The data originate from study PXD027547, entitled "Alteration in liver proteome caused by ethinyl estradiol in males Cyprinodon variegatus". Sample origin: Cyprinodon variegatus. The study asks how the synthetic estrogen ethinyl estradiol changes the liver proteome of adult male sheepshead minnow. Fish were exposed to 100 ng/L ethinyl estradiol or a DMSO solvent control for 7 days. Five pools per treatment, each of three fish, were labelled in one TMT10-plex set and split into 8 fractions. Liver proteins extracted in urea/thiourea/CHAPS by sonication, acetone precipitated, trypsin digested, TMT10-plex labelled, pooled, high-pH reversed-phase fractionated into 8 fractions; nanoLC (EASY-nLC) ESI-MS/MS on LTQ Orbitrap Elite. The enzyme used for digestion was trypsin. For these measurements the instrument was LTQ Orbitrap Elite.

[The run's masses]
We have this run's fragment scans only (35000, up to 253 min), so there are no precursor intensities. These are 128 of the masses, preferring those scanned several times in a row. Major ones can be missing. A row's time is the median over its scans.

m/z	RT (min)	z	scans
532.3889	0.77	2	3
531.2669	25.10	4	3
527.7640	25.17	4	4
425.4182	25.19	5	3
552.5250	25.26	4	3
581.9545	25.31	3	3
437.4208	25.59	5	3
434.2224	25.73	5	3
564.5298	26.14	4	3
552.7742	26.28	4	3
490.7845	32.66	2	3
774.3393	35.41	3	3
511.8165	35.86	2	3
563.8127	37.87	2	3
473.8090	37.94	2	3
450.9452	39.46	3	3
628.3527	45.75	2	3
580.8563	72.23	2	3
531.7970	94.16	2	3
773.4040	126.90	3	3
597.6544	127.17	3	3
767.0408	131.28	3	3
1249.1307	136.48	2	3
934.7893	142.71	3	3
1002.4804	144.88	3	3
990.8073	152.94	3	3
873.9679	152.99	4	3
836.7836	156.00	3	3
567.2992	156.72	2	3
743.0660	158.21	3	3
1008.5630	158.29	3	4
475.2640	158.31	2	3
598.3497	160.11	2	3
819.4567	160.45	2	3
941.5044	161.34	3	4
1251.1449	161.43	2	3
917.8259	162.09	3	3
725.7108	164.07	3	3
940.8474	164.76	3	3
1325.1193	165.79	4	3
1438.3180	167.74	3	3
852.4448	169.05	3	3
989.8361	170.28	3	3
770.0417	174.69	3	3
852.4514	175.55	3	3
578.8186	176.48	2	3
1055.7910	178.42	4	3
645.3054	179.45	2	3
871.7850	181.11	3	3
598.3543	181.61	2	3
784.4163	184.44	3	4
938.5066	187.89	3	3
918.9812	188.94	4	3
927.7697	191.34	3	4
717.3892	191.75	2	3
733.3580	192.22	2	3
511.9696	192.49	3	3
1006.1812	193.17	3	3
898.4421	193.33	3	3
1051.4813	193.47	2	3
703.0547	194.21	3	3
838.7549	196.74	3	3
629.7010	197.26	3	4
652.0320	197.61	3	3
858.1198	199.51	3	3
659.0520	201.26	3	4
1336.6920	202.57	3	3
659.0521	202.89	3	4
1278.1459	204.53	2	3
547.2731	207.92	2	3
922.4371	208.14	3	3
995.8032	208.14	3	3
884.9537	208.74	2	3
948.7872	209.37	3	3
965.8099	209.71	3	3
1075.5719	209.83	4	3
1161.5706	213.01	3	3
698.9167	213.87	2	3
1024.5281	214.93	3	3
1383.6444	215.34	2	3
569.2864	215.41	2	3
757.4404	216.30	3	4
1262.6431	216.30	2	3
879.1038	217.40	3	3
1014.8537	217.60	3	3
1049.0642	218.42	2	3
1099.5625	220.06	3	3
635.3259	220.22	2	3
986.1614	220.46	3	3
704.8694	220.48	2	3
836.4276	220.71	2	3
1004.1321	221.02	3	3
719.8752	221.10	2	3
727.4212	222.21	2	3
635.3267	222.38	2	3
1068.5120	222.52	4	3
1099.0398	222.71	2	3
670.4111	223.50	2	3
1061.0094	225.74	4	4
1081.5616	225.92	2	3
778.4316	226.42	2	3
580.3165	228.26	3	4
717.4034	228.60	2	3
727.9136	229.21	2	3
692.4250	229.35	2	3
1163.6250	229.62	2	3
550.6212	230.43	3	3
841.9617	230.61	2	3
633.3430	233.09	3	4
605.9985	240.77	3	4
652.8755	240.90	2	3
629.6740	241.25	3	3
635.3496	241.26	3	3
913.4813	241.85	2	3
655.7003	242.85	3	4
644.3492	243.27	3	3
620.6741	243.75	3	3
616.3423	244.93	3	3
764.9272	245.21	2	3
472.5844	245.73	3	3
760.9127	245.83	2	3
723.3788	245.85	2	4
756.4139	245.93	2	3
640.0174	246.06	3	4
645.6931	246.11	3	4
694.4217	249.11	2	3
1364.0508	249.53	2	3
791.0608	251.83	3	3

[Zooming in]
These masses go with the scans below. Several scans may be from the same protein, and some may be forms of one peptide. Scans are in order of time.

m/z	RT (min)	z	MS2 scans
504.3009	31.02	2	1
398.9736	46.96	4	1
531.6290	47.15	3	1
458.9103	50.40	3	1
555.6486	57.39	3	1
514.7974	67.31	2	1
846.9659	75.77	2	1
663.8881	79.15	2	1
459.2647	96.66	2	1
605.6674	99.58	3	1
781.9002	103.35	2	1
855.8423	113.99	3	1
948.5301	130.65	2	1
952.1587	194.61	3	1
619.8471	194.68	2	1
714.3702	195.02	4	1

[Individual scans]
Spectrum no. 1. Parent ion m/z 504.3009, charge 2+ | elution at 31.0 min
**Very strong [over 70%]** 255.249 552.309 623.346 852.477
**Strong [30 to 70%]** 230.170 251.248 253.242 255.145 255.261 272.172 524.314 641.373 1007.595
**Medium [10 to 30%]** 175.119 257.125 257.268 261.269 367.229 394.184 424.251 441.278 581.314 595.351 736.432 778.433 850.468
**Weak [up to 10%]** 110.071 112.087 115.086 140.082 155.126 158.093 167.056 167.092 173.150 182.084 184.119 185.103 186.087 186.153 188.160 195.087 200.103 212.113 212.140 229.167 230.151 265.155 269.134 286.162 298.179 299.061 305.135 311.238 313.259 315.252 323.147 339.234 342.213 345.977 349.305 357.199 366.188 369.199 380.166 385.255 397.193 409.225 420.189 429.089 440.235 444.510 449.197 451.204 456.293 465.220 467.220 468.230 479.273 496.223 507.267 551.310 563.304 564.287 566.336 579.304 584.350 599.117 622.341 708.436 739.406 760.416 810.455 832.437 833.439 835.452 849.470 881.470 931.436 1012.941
Possible identities: {"[TMT6plex]-HGQAIPR": "confident"}
Source protein: Phenylalanine-4-hydroxylase (A0A3Q2D4E9)
Fragment ions: 175.119 is y1+, 272.172 is y2+, 385.255 is y3+, 456.293 is y4+, 584.350 is y5+, 641.373 is y6+, 367.229 is b1+, 424.251 is b2+, 552.309 is b3+, 623.346 is b4+, 736.432 is b5+, 158.093 is y1-NH3+, 255.145 is y2-NH3+, 339.234 is a1+, 524.314 is a3+, 595.351 is a4+, 708.436 is a5+, 1007.595 is precursor+, 257.125 is internal GQA, 110.071 is imm. H, 112.087 is imm. R-NH3, 230.170 is tag ion

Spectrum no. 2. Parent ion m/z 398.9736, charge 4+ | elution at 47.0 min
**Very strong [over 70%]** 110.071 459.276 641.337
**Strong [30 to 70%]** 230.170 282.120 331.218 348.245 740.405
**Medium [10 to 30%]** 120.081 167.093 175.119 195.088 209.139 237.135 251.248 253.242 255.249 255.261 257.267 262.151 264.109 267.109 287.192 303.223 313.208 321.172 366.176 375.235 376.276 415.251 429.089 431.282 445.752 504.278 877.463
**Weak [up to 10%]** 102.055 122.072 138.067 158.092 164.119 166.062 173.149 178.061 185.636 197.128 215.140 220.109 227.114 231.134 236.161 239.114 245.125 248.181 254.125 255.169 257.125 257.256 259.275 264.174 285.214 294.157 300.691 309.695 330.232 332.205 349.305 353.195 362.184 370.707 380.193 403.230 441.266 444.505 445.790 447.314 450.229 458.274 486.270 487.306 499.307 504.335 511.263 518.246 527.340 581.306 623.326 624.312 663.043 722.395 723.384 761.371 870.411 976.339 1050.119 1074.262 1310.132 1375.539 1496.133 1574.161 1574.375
Possible identities: {"[TMT6plex]-TQISGHVHELSR": "confident"}
Source protein: Phenylalanine-4-hydroxylase (A0A3Q2D4E9)
Fragment ions: 175.119 is y1+, 262.151 is y2+, 375.235 is y3+, 504.278 is y4+, 641.337 is y5+, 321.172 is y5++, 740.405 is y6+, 370.707 is y6++, 877.463 is y7+, 511.263 is y9++, 331.218 is b1+, 459.276 is b2+, 158.092 is y1-NH3+, 245.125 is y2-NH3+, 486.270 is y4-H2O+, 623.326 is y5-H2O+, 624.312 is y5-NH3+, 722.395 is y6-H2O+, 723.384 is y6-NH3+, 441.266 is b2-H2O+, 303.223 is a1+, 431.282 is a2+, 167.093 is internal GH-CO, 195.088 is internal GH, 209.139 is internal HV-CO, 237.135 is internal HV, 239.114 is internal HE-CO, 264.109 is internal SGH-H2O, 267.109 is internal HE, 282.120 is internal SGH, 294.157 is internal GHV, 362.184 is internal HEL-H2O, 366.176 is internal VHE, 380.193 is internal HEL, 102.055 is imm. E, 110.071 is imm. H, 230.170 is tag ion

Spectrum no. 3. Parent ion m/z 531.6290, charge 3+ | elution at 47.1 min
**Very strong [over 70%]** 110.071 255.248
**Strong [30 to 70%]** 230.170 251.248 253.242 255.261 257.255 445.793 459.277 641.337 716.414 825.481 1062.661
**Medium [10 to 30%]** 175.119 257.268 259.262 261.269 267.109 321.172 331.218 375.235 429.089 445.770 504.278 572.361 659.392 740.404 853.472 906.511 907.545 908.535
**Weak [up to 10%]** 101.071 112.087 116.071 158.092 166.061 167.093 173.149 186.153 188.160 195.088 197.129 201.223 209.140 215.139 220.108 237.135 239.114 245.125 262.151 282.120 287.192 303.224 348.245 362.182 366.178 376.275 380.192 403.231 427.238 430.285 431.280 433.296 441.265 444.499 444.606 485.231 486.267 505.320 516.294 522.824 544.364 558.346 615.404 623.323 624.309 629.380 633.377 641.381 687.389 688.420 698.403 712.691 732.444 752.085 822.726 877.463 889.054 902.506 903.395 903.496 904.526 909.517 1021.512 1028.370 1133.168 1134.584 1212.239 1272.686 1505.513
The same neutral mass as scan 2, in a different charge state and at about the same time. The peaks in common include scan 2's y1+, y2+, y3+, y4+, y5+, y5++, y6+ and y7+.
Possible identities: {"[TMT6plex]-TQISGHVHELSR": "confident"}
Source protein: Phenylalanine-4-hydroxylase (A0A3Q2D4E9)
Fragment ions: 175.119 is y1+, 262.151 is y2+, 375.235 is y3+, 504.278 is y4+, 641.337 is y5+, 321.172 is y5++, 740.404 is y6+, 877.463 is y7+, 1021.512 is y9+, 331.218 is b1+, 459.277 is b2+, 572.361 is b3+, 659.392 is b4+, 716.414 is b5+, 853.472 is b6+, 427.238 is b6++, 158.092 is y1-NH3+, 245.125 is y2-NH3+, 486.267 is y4-H2O+, 623.323 is y5-H2O+, 624.309 is y5-NH3+, 441.265 is b2-H2O+, 641.381 is b4-H2O+, 698.403 is b5-H2O+, 303.224 is a1+, 431.280 is a2+, 544.364 is a3+, 688.420 is a5+, 825.481 is a6+, 167.093 is internal GH-CO, 195.088 is internal GH, 209.140 is internal HV-CO, 237.135 is internal HV, 239.114 is internal HE-CO, 267.109 is internal HE, 282.120 is internal SGH, 362.182 is internal HEL-H2O, 366.178 is internal VHE, 380.192 is internal HEL, 101.071 is imm. Q, 110.071 is imm. H, 112.087 is imm. R-NH3, 230.170 is tag ion

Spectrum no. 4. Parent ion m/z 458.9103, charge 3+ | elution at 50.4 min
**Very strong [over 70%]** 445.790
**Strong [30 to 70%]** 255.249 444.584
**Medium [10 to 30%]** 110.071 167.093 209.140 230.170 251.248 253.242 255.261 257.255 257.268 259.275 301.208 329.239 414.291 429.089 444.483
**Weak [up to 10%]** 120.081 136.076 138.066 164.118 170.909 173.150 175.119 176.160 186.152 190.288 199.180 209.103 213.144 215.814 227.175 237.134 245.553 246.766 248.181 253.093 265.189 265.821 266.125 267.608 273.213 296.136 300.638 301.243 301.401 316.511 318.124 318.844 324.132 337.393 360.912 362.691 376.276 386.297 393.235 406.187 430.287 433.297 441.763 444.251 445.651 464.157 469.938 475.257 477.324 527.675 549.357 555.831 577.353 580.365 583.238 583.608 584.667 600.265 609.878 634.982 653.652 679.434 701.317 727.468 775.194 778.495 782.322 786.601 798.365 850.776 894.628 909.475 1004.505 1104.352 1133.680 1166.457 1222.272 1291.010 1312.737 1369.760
Possible identities: {"[TMT6plex]-ALYPTH[Carbamidomethyl]AC[Carbamidomethyl]R": "fairly confident"}
Source protein: Phenylalanine-4-hydroxylase (A0A3Q2D4E9)
Fragment ions: 175.119 is y1+, 406.187 is y3+, 600.265 is y4+, 300.638 is y4++, 701.317 is y5+, 798.365 is y6+, 301.208 is b1+, 414.291 is b2+, 577.353 is b3+, 318.124 is y2-NH3+, 583.238 is y4-NH3+, 273.213 is a1+, 386.297 is a2+, 549.357 is a3+, 110.071 is imm. H, 136.076 is imm. Y, 230.170 is tag ion

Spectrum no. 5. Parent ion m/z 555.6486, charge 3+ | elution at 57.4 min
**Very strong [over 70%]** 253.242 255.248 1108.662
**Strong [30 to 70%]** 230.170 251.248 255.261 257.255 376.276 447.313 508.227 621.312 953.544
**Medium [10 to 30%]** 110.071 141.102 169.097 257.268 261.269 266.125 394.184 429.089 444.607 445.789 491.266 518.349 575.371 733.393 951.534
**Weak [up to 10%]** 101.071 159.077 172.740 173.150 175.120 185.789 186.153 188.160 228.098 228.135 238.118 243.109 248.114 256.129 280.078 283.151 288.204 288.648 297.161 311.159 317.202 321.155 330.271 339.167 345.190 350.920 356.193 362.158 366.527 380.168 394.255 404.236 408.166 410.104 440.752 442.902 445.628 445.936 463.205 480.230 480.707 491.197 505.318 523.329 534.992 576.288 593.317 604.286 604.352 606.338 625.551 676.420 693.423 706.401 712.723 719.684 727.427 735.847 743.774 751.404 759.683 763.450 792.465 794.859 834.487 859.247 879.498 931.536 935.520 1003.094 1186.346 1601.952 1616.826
Possible identities: {"GAHQNIIPASTGAAK[TMT6plex]": "confident"}
Source protein: Glyceraldehyde-3-phosphate dehydrogenase (A0A3Q2CDY5)
Fragment ions: 376.276 is y1+, 447.313 is y2+, 518.349 is y3+, 575.371 is y4+, 676.420 is y5+, 763.450 is y6+, 834.487 is y7+, 931.536 is y8+, 266.125 is b3+, 394.184 is b4+, 508.227 is b5+, 621.312 is b6+, 311.159 is b6++, 248.114 is b3-H2O+, 491.197 is b5-NH3+, 604.286 is b6-NH3+, 101.071 is a2+, 480.230 is a5+, 593.317 is a6+, 238.118 is internal PAS-H2O, 256.129 is internal PAS, 356.193 is internal QNI, 380.168 is internal HQN, 110.071 is imm. H, 230.170 is tag ion

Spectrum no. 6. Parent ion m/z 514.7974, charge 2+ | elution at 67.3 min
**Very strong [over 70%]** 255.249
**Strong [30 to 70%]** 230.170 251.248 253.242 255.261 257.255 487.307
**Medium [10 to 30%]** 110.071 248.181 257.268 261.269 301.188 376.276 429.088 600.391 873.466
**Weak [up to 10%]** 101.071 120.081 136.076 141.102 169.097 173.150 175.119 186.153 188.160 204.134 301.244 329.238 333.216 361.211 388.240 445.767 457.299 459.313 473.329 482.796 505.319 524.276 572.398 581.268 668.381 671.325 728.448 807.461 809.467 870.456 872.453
Possible identities: no reliable match

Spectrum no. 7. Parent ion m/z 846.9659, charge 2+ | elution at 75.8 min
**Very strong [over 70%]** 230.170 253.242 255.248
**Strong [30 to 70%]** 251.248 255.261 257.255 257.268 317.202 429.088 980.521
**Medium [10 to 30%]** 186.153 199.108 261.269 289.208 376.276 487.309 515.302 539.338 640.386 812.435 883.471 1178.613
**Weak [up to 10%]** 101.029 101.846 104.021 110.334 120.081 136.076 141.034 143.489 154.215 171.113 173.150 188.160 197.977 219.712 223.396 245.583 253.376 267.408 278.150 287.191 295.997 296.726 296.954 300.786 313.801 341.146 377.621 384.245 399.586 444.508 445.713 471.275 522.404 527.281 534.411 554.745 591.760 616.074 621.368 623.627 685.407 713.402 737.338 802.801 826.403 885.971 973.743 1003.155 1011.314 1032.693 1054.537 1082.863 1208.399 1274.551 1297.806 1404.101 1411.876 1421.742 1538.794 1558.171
Possible identities: {"[TMT6plex]-SPTPTPAGDTYK[TMT6plex]": "confident"}
Source protein: Oxysterol-binding protein (A0A3Q2E998)
Fragment ions: 376.276 is y1+, 539.338 is y2+, 640.386 is y3+, 812.435 is y5+, 883.471 is y6+, 980.521 is y7+, 317.202 is b1+, 515.302 is b3+, 713.402 is b5+, 289.208 is a1+, 487.309 is a3+, 685.407 is a5+, 341.146 is internal PAGD, 136.076 is imm. Y, 230.170 is tag ion

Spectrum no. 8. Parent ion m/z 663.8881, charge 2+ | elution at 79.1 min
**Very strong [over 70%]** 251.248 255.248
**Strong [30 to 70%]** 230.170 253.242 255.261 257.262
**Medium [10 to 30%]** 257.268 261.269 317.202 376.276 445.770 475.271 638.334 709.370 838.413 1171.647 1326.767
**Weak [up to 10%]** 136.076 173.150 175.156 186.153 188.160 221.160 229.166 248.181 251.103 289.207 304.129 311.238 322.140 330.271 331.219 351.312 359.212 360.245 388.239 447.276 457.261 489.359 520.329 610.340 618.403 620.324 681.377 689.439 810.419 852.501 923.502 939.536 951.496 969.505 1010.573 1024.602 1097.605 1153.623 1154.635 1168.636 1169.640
Possible identities: {"[TMT6plex]-SASYAEIK[TMT6plex]": "confident"}
Source protein: Glyceraldehyde-3-phosphate dehydrogenase (A0A3Q2CDY5)
Fragment ions: 376.276 is y1+, 489.359 is y2+, 618.403 is y3+, 689.439 is y4+, 852.501 is y5+, 939.536 is y6+, 1010.573 is y7+, 317.202 is b1+, 388.239 is b2+, 475.271 is b3+, 638.334 is b4+, 709.370 is b5+, 838.413 is b6+, 951.496 is b7+, 457.261 is b3-H2O+, 620.324 is b4-H2O+, 289.207 is a1+, 360.245 is a2+, 447.276 is a3+, 610.340 is a4+, 681.377 is a5+, 810.419 is a6+, 923.502 is a7+, 1326.767 is precursor+, 304.129 is internal ASY-H2O, 322.140 is internal ASY, 136.076 is imm. Y, 230.170 is tag ion

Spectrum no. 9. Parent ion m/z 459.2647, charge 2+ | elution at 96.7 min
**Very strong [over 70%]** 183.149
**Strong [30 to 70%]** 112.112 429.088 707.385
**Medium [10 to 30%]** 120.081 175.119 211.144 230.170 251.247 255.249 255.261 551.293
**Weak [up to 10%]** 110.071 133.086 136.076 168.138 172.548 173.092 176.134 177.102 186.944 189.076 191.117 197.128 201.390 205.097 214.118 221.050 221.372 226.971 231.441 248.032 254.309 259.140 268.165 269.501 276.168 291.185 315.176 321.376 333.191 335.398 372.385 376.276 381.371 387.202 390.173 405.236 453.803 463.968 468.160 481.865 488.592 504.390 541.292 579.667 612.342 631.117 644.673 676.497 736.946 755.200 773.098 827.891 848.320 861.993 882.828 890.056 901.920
Possible identities: unidentified

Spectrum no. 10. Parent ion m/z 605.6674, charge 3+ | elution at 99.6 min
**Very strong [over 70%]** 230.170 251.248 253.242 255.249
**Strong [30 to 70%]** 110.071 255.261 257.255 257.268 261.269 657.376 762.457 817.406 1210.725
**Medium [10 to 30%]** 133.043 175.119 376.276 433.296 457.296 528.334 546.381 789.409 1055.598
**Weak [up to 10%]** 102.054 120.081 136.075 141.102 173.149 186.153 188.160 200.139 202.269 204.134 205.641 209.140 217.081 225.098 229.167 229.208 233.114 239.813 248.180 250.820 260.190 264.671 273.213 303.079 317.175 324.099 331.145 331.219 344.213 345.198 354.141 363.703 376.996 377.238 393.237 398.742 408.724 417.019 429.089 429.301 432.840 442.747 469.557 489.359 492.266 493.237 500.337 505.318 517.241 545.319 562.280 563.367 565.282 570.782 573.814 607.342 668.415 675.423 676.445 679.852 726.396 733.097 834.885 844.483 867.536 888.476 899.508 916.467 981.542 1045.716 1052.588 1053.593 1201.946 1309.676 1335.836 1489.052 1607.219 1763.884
Possible identities: {"[TMT6plex]-NLAEC[Carbamidomethyl]VHSELGK[TMT6plex]": "confident"}
Source protein: Phenylalanine-4-hydroxylase (A0A3Q2D4E9)
Fragment ions: 376.276 is y1+, 433.296 is y2+, 546.381 is y3+, 675.423 is y4+, 762.457 is y5+, 899.508 is y6+, 679.852 is y10++, 344.213 is b1+, 457.296 is b2+, 528.334 is b3+, 657.376 is b4+, 817.406 is b5+, 916.467 is b6+, 570.782 is b8++, 429.301 is a2+, 500.337 is a3+, 789.409 is a5+, 888.476 is a6+, 354.141 is internal HSE, 102.054 is imm. E, 110.071 is imm. H, 133.043 is imm. C(cam), 230.170 is tag ion

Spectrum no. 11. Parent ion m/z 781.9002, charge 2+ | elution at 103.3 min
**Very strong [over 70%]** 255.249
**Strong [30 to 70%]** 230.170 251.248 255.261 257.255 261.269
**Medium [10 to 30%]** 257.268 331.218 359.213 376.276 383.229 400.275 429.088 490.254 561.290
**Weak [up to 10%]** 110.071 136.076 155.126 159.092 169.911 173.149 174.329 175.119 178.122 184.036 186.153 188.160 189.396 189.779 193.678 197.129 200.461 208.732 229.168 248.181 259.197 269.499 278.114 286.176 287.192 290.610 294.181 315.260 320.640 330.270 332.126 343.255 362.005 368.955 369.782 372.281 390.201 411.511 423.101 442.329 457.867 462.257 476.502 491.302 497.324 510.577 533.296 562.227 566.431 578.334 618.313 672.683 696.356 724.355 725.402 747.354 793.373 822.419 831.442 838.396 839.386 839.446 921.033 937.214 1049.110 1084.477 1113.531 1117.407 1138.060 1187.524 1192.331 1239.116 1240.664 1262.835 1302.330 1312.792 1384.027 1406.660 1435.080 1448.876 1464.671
Possible identities: {"[TMT6plex]-EMAYNFSDK[TMT6plex]": "confident"}
Source protein: Adenylosuccinate lyase (A0A3Q2CBI9)
Fragment ions: 376.276 is y1+, 491.302 is y2+, 578.334 is y3+, 725.402 is y4+, 839.446 is y5+, 359.213 is b1+, 490.254 is b2+, 561.290 is b3+, 724.355 is b4+, 838.396 is b5+, 1187.524 is b8+, 822.419 is y5-NH3+, 331.218 is a1+, 462.257 is a2+, 533.296 is a3+, 696.356 is a4+, 136.076 is imm. Y, 230.170 is tag ion

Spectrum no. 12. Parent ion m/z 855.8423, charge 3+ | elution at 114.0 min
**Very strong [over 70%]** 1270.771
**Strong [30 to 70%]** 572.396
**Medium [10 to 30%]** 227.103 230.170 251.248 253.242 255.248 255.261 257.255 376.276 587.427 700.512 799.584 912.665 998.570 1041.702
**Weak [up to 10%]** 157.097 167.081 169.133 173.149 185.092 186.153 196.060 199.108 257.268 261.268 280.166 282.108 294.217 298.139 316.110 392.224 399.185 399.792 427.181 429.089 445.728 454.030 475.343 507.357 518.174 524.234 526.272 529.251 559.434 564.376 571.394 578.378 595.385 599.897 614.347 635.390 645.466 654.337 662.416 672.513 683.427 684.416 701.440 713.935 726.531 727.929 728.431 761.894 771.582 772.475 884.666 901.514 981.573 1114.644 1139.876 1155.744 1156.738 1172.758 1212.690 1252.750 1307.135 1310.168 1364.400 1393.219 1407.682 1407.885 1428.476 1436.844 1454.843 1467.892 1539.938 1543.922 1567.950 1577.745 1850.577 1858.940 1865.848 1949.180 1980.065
Possible identities: {"[TMT6plex]-K[TMT6plex]IVIENDPSLPEAEPVK[TMT6plex]": "confident"}
Source protein: Asparagine--tRNA ligase, cytoplasmic (A0A3Q2CLR7)
Fragment ions: 376.276 is y1+, 475.343 is y2+, 572.396 is y3+, 701.440 is y4+, 772.475 is y5+, 901.514 is y6+, 998.570 is y7+, 587.427 is b1+, 294.217 is b1++, 700.512 is b2+, 799.584 is b3+, 912.665 is b4+, 1041.702 is b5+, 1155.744 is b6+, 578.378 is b6++, 1270.771 is b7+, 684.416 is b8++, 1454.843 is b9+, 727.929 is b9++, 1567.950 is b10+, 683.427 is y4-H2O+, 1252.750 is b7-H2O+, 1436.844 is b9-H2O+, 559.434 is a1+, 672.513 is a2+, 771.582 is a3+, 884.666 is a4+, 1539.938 is a10+, 157.097 is internal PS-CO, 167.081 is internal PS-H2O, 185.092 is internal PS, 199.108 is internal PE-CO, 227.103 is internal PE, 298.139 is internal PEA, 427.181 is internal PEAE, 524.234 is internal PEAEP, 230.170 is tag ion, 1156.738 is b6+ isotope

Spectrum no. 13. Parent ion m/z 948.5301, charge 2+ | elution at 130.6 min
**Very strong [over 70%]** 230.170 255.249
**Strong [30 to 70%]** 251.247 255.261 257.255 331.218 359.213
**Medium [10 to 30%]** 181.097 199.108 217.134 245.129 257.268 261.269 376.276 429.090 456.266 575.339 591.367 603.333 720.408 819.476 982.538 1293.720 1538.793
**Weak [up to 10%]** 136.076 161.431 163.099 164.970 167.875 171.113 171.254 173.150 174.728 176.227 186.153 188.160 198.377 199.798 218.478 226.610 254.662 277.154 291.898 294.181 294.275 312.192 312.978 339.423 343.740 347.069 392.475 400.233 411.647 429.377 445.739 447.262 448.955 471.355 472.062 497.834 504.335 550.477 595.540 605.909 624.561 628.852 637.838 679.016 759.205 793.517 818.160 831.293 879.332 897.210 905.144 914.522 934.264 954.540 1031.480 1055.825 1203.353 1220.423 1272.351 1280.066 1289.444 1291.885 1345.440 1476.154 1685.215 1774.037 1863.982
Possible identities: {"[TMT6plex]-EPFPTIYVESQK[TMT6plex]": "confident"}
Source protein: Asparagine--tRNA ligase, cytoplasmic (A0A3Q2CLR7)
Fragment ions: 376.276 is y1+, 504.335 is y2+, 591.367 is y3+, 720.408 is y4+, 819.476 is y5+, 982.538 is y6+, 1293.720 is y9+, 359.213 is b1+, 456.266 is b2+, 603.333 is b3+, 914.522 is b6+, 331.218 is a1+, 575.339 is a3+, 294.181 is internal PTI-H2O, 312.192 is internal PTI, 136.076 is imm. Y, 230.170 is tag ion

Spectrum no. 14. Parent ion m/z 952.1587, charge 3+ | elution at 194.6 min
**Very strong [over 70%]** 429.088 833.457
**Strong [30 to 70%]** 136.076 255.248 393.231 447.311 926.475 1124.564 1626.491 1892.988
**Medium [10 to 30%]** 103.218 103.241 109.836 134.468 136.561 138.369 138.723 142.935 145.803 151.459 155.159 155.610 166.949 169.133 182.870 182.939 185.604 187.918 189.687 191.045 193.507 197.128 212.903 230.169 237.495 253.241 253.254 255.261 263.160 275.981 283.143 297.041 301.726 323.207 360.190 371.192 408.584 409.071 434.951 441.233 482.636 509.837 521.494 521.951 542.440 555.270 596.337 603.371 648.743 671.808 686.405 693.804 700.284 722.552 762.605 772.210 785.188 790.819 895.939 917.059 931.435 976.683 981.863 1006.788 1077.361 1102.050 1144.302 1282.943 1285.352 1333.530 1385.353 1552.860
Possible identities: {"[TMT6plex]-YPITEYQPVYFVAESFEDAK[TMT6plex]": "fairly confident"}
Source protein: Phenylalanine-4-hydroxylase (A0A3Q2D4E9)
Fragment ions: 447.311 is y2+, 393.231 is b1+, 603.371 is b3+, 833.457 is b5+, 1124.564 is b7+, 686.405 is b4-H2O+, 136.076 is imm. Y, 230.169 is tag ion

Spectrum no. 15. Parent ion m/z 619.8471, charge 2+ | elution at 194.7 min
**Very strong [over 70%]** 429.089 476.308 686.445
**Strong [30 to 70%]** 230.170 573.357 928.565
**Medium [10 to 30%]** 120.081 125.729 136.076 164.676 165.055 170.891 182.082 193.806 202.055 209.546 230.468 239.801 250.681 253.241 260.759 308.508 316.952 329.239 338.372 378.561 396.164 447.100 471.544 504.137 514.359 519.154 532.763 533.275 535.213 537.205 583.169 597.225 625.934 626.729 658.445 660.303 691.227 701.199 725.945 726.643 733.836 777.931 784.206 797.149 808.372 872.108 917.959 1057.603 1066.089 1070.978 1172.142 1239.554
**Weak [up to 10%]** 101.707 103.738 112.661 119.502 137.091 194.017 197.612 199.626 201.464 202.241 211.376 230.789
Possible identities: {"[TMT6plex]-VFPLLEEY": "confident"}
Source protein: Phenylalanine-4-hydroxylase (A0A3Q2D4E9)
Fragment ions: 182.082 is y1+, 329.239 is b1+, 476.308 is b2+, 573.357 is b3+, 686.445 is b4+, 928.565 is b6+, 1057.603 is b7+, 658.445 is a4+, 120.081 is imm. F, 136.076 is imm. Y, 230.170 is tag ion

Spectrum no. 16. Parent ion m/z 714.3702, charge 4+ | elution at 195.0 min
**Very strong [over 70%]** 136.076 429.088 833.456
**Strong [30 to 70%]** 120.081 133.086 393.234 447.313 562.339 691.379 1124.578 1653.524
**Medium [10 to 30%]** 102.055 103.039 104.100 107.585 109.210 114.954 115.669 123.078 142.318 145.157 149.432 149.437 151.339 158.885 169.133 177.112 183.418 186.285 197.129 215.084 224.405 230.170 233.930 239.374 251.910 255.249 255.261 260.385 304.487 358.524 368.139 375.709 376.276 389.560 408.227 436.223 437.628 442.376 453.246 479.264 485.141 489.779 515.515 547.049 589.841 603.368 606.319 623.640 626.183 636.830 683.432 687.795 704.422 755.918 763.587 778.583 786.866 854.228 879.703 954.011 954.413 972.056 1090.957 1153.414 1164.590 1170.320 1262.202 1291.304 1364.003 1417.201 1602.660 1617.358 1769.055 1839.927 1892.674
The same neutral mass as scan 14, at another charge and at about the same time. Recurring here: scan 14's b1+, b3+, b5+, b7+ and y2+.
Possible identities: {"[TMT6plex]-YPITEYQPVYFVAESFEDAK[TMT6plex]": "fairly confident"}
Source protein: Phenylalanine-4-hydroxylase (A0A3Q2D4E9)
Fragment ions: 376.276 is y1+, 447.313 is y2+, 562.339 is y3+, 691.379 is y4+, 393.234 is b1+, 603.368 is b3+, 704.422 is b4+, 833.456 is b5+, 1124.578 is b7+, 102.055 is imm. E, 120.081 is imm. F, 136.076 is imm. Y, 230.170 is tag ion

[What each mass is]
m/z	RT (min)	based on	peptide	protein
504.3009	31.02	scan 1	[TMT6plex]-HGQAIPR	Phenylalanine-4-hydroxylase (A0A3Q2D4E9)
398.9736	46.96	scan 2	[TMT6plex]-TQISGHVHELSR	Phenylalanine-4-hydroxylase (A0A3Q2D4E9)
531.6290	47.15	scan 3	[TMT6plex]-TQISGHVHELSR	Phenylalanine-4-hydroxylase (A0A3Q2D4E9)
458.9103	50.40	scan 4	[TMT6plex]-ALYPTH[Carbamidomethyl]AC[Carbamidomethyl]R	Phenylalanine-4-hydroxylase (A0A3Q2D4E9)
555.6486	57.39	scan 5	GAHQNIIPASTGAAK[TMT6plex]	Glyceraldehyde-3-phosphate dehydrogenase (A0A3Q2CDY5)
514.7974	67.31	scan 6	unlabelled	-
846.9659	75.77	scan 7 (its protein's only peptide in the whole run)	[TMT6plex]-SPTPTPAGDTYK[TMT6plex]	Oxysterol-binding protein (A0A3Q2E998) (rests on one peptide)
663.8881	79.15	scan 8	[TMT6plex]-SASYAEIK[TMT6plex]	Glyceraldehyde-3-phosphate dehydrogenase (A0A3Q2CDY5)
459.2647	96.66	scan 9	unlabelled	-
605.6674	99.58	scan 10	[TMT6plex]-NLAEC[Carbamidomethyl]VHSELGK[TMT6plex]	Phenylalanine-4-hydroxylase (A0A3Q2D4E9)
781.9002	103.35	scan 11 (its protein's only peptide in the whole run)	[TMT6plex]-EMAYNFSDK[TMT6plex]	Adenylosuccinate lyase (A0A3Q2CBI9) (rests on one peptide)
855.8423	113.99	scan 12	[TMT6plex]-K[TMT6plex]IVIENDPSLPEAEPVK[TMT6plex]	Asparagine--tRNA ligase, cytoplasmic (A0A3Q2CLR7)
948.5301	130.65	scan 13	[TMT6plex]-EPFPTIYVESQK[TMT6plex]	Asparagine--tRNA ligase, cytoplasmic (A0A3Q2CLR7)
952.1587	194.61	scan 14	[TMT6plex]-YPITEYQPVYFVAESFEDAK[TMT6plex]	Phenylalanine-4-hydroxylase (A0A3Q2D4E9)
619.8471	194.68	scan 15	[TMT6plex]-VFPLLEEY	Phenylalanine-4-hydroxylase (A0A3Q2D4E9)
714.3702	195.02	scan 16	[TMT6plex]-YPITEYQPVYFVAESFEDAK[TMT6plex]	Phenylalanine-4-hydroxylase (A0A3Q2D4E9)

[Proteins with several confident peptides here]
- Scans 1, 2, 3, 4, 10, 14, 15 and 16: 6 peptides of Phenylalanine-4-hydroxylase (A0A3Q2D4E9). These scans cover residues 125-136, 195-201, 221-229, 234-241, 402-421 and 457-468 of its 477 residues.
- Scans 5 and 8: 2 peptides of Glyceraldehyde-3-phosphate dehydrogenase (A0A3Q2CDY5). These scans cover residues 201-215 and 252-259 of its 335 residues.
- Scans 12 and 13: 2 peptides of Asparagine--tRNA ligase, cytoplasmic (A0A3Q2CLR7). These scans cover residues 50-61 and 111-127 of its 559 residues.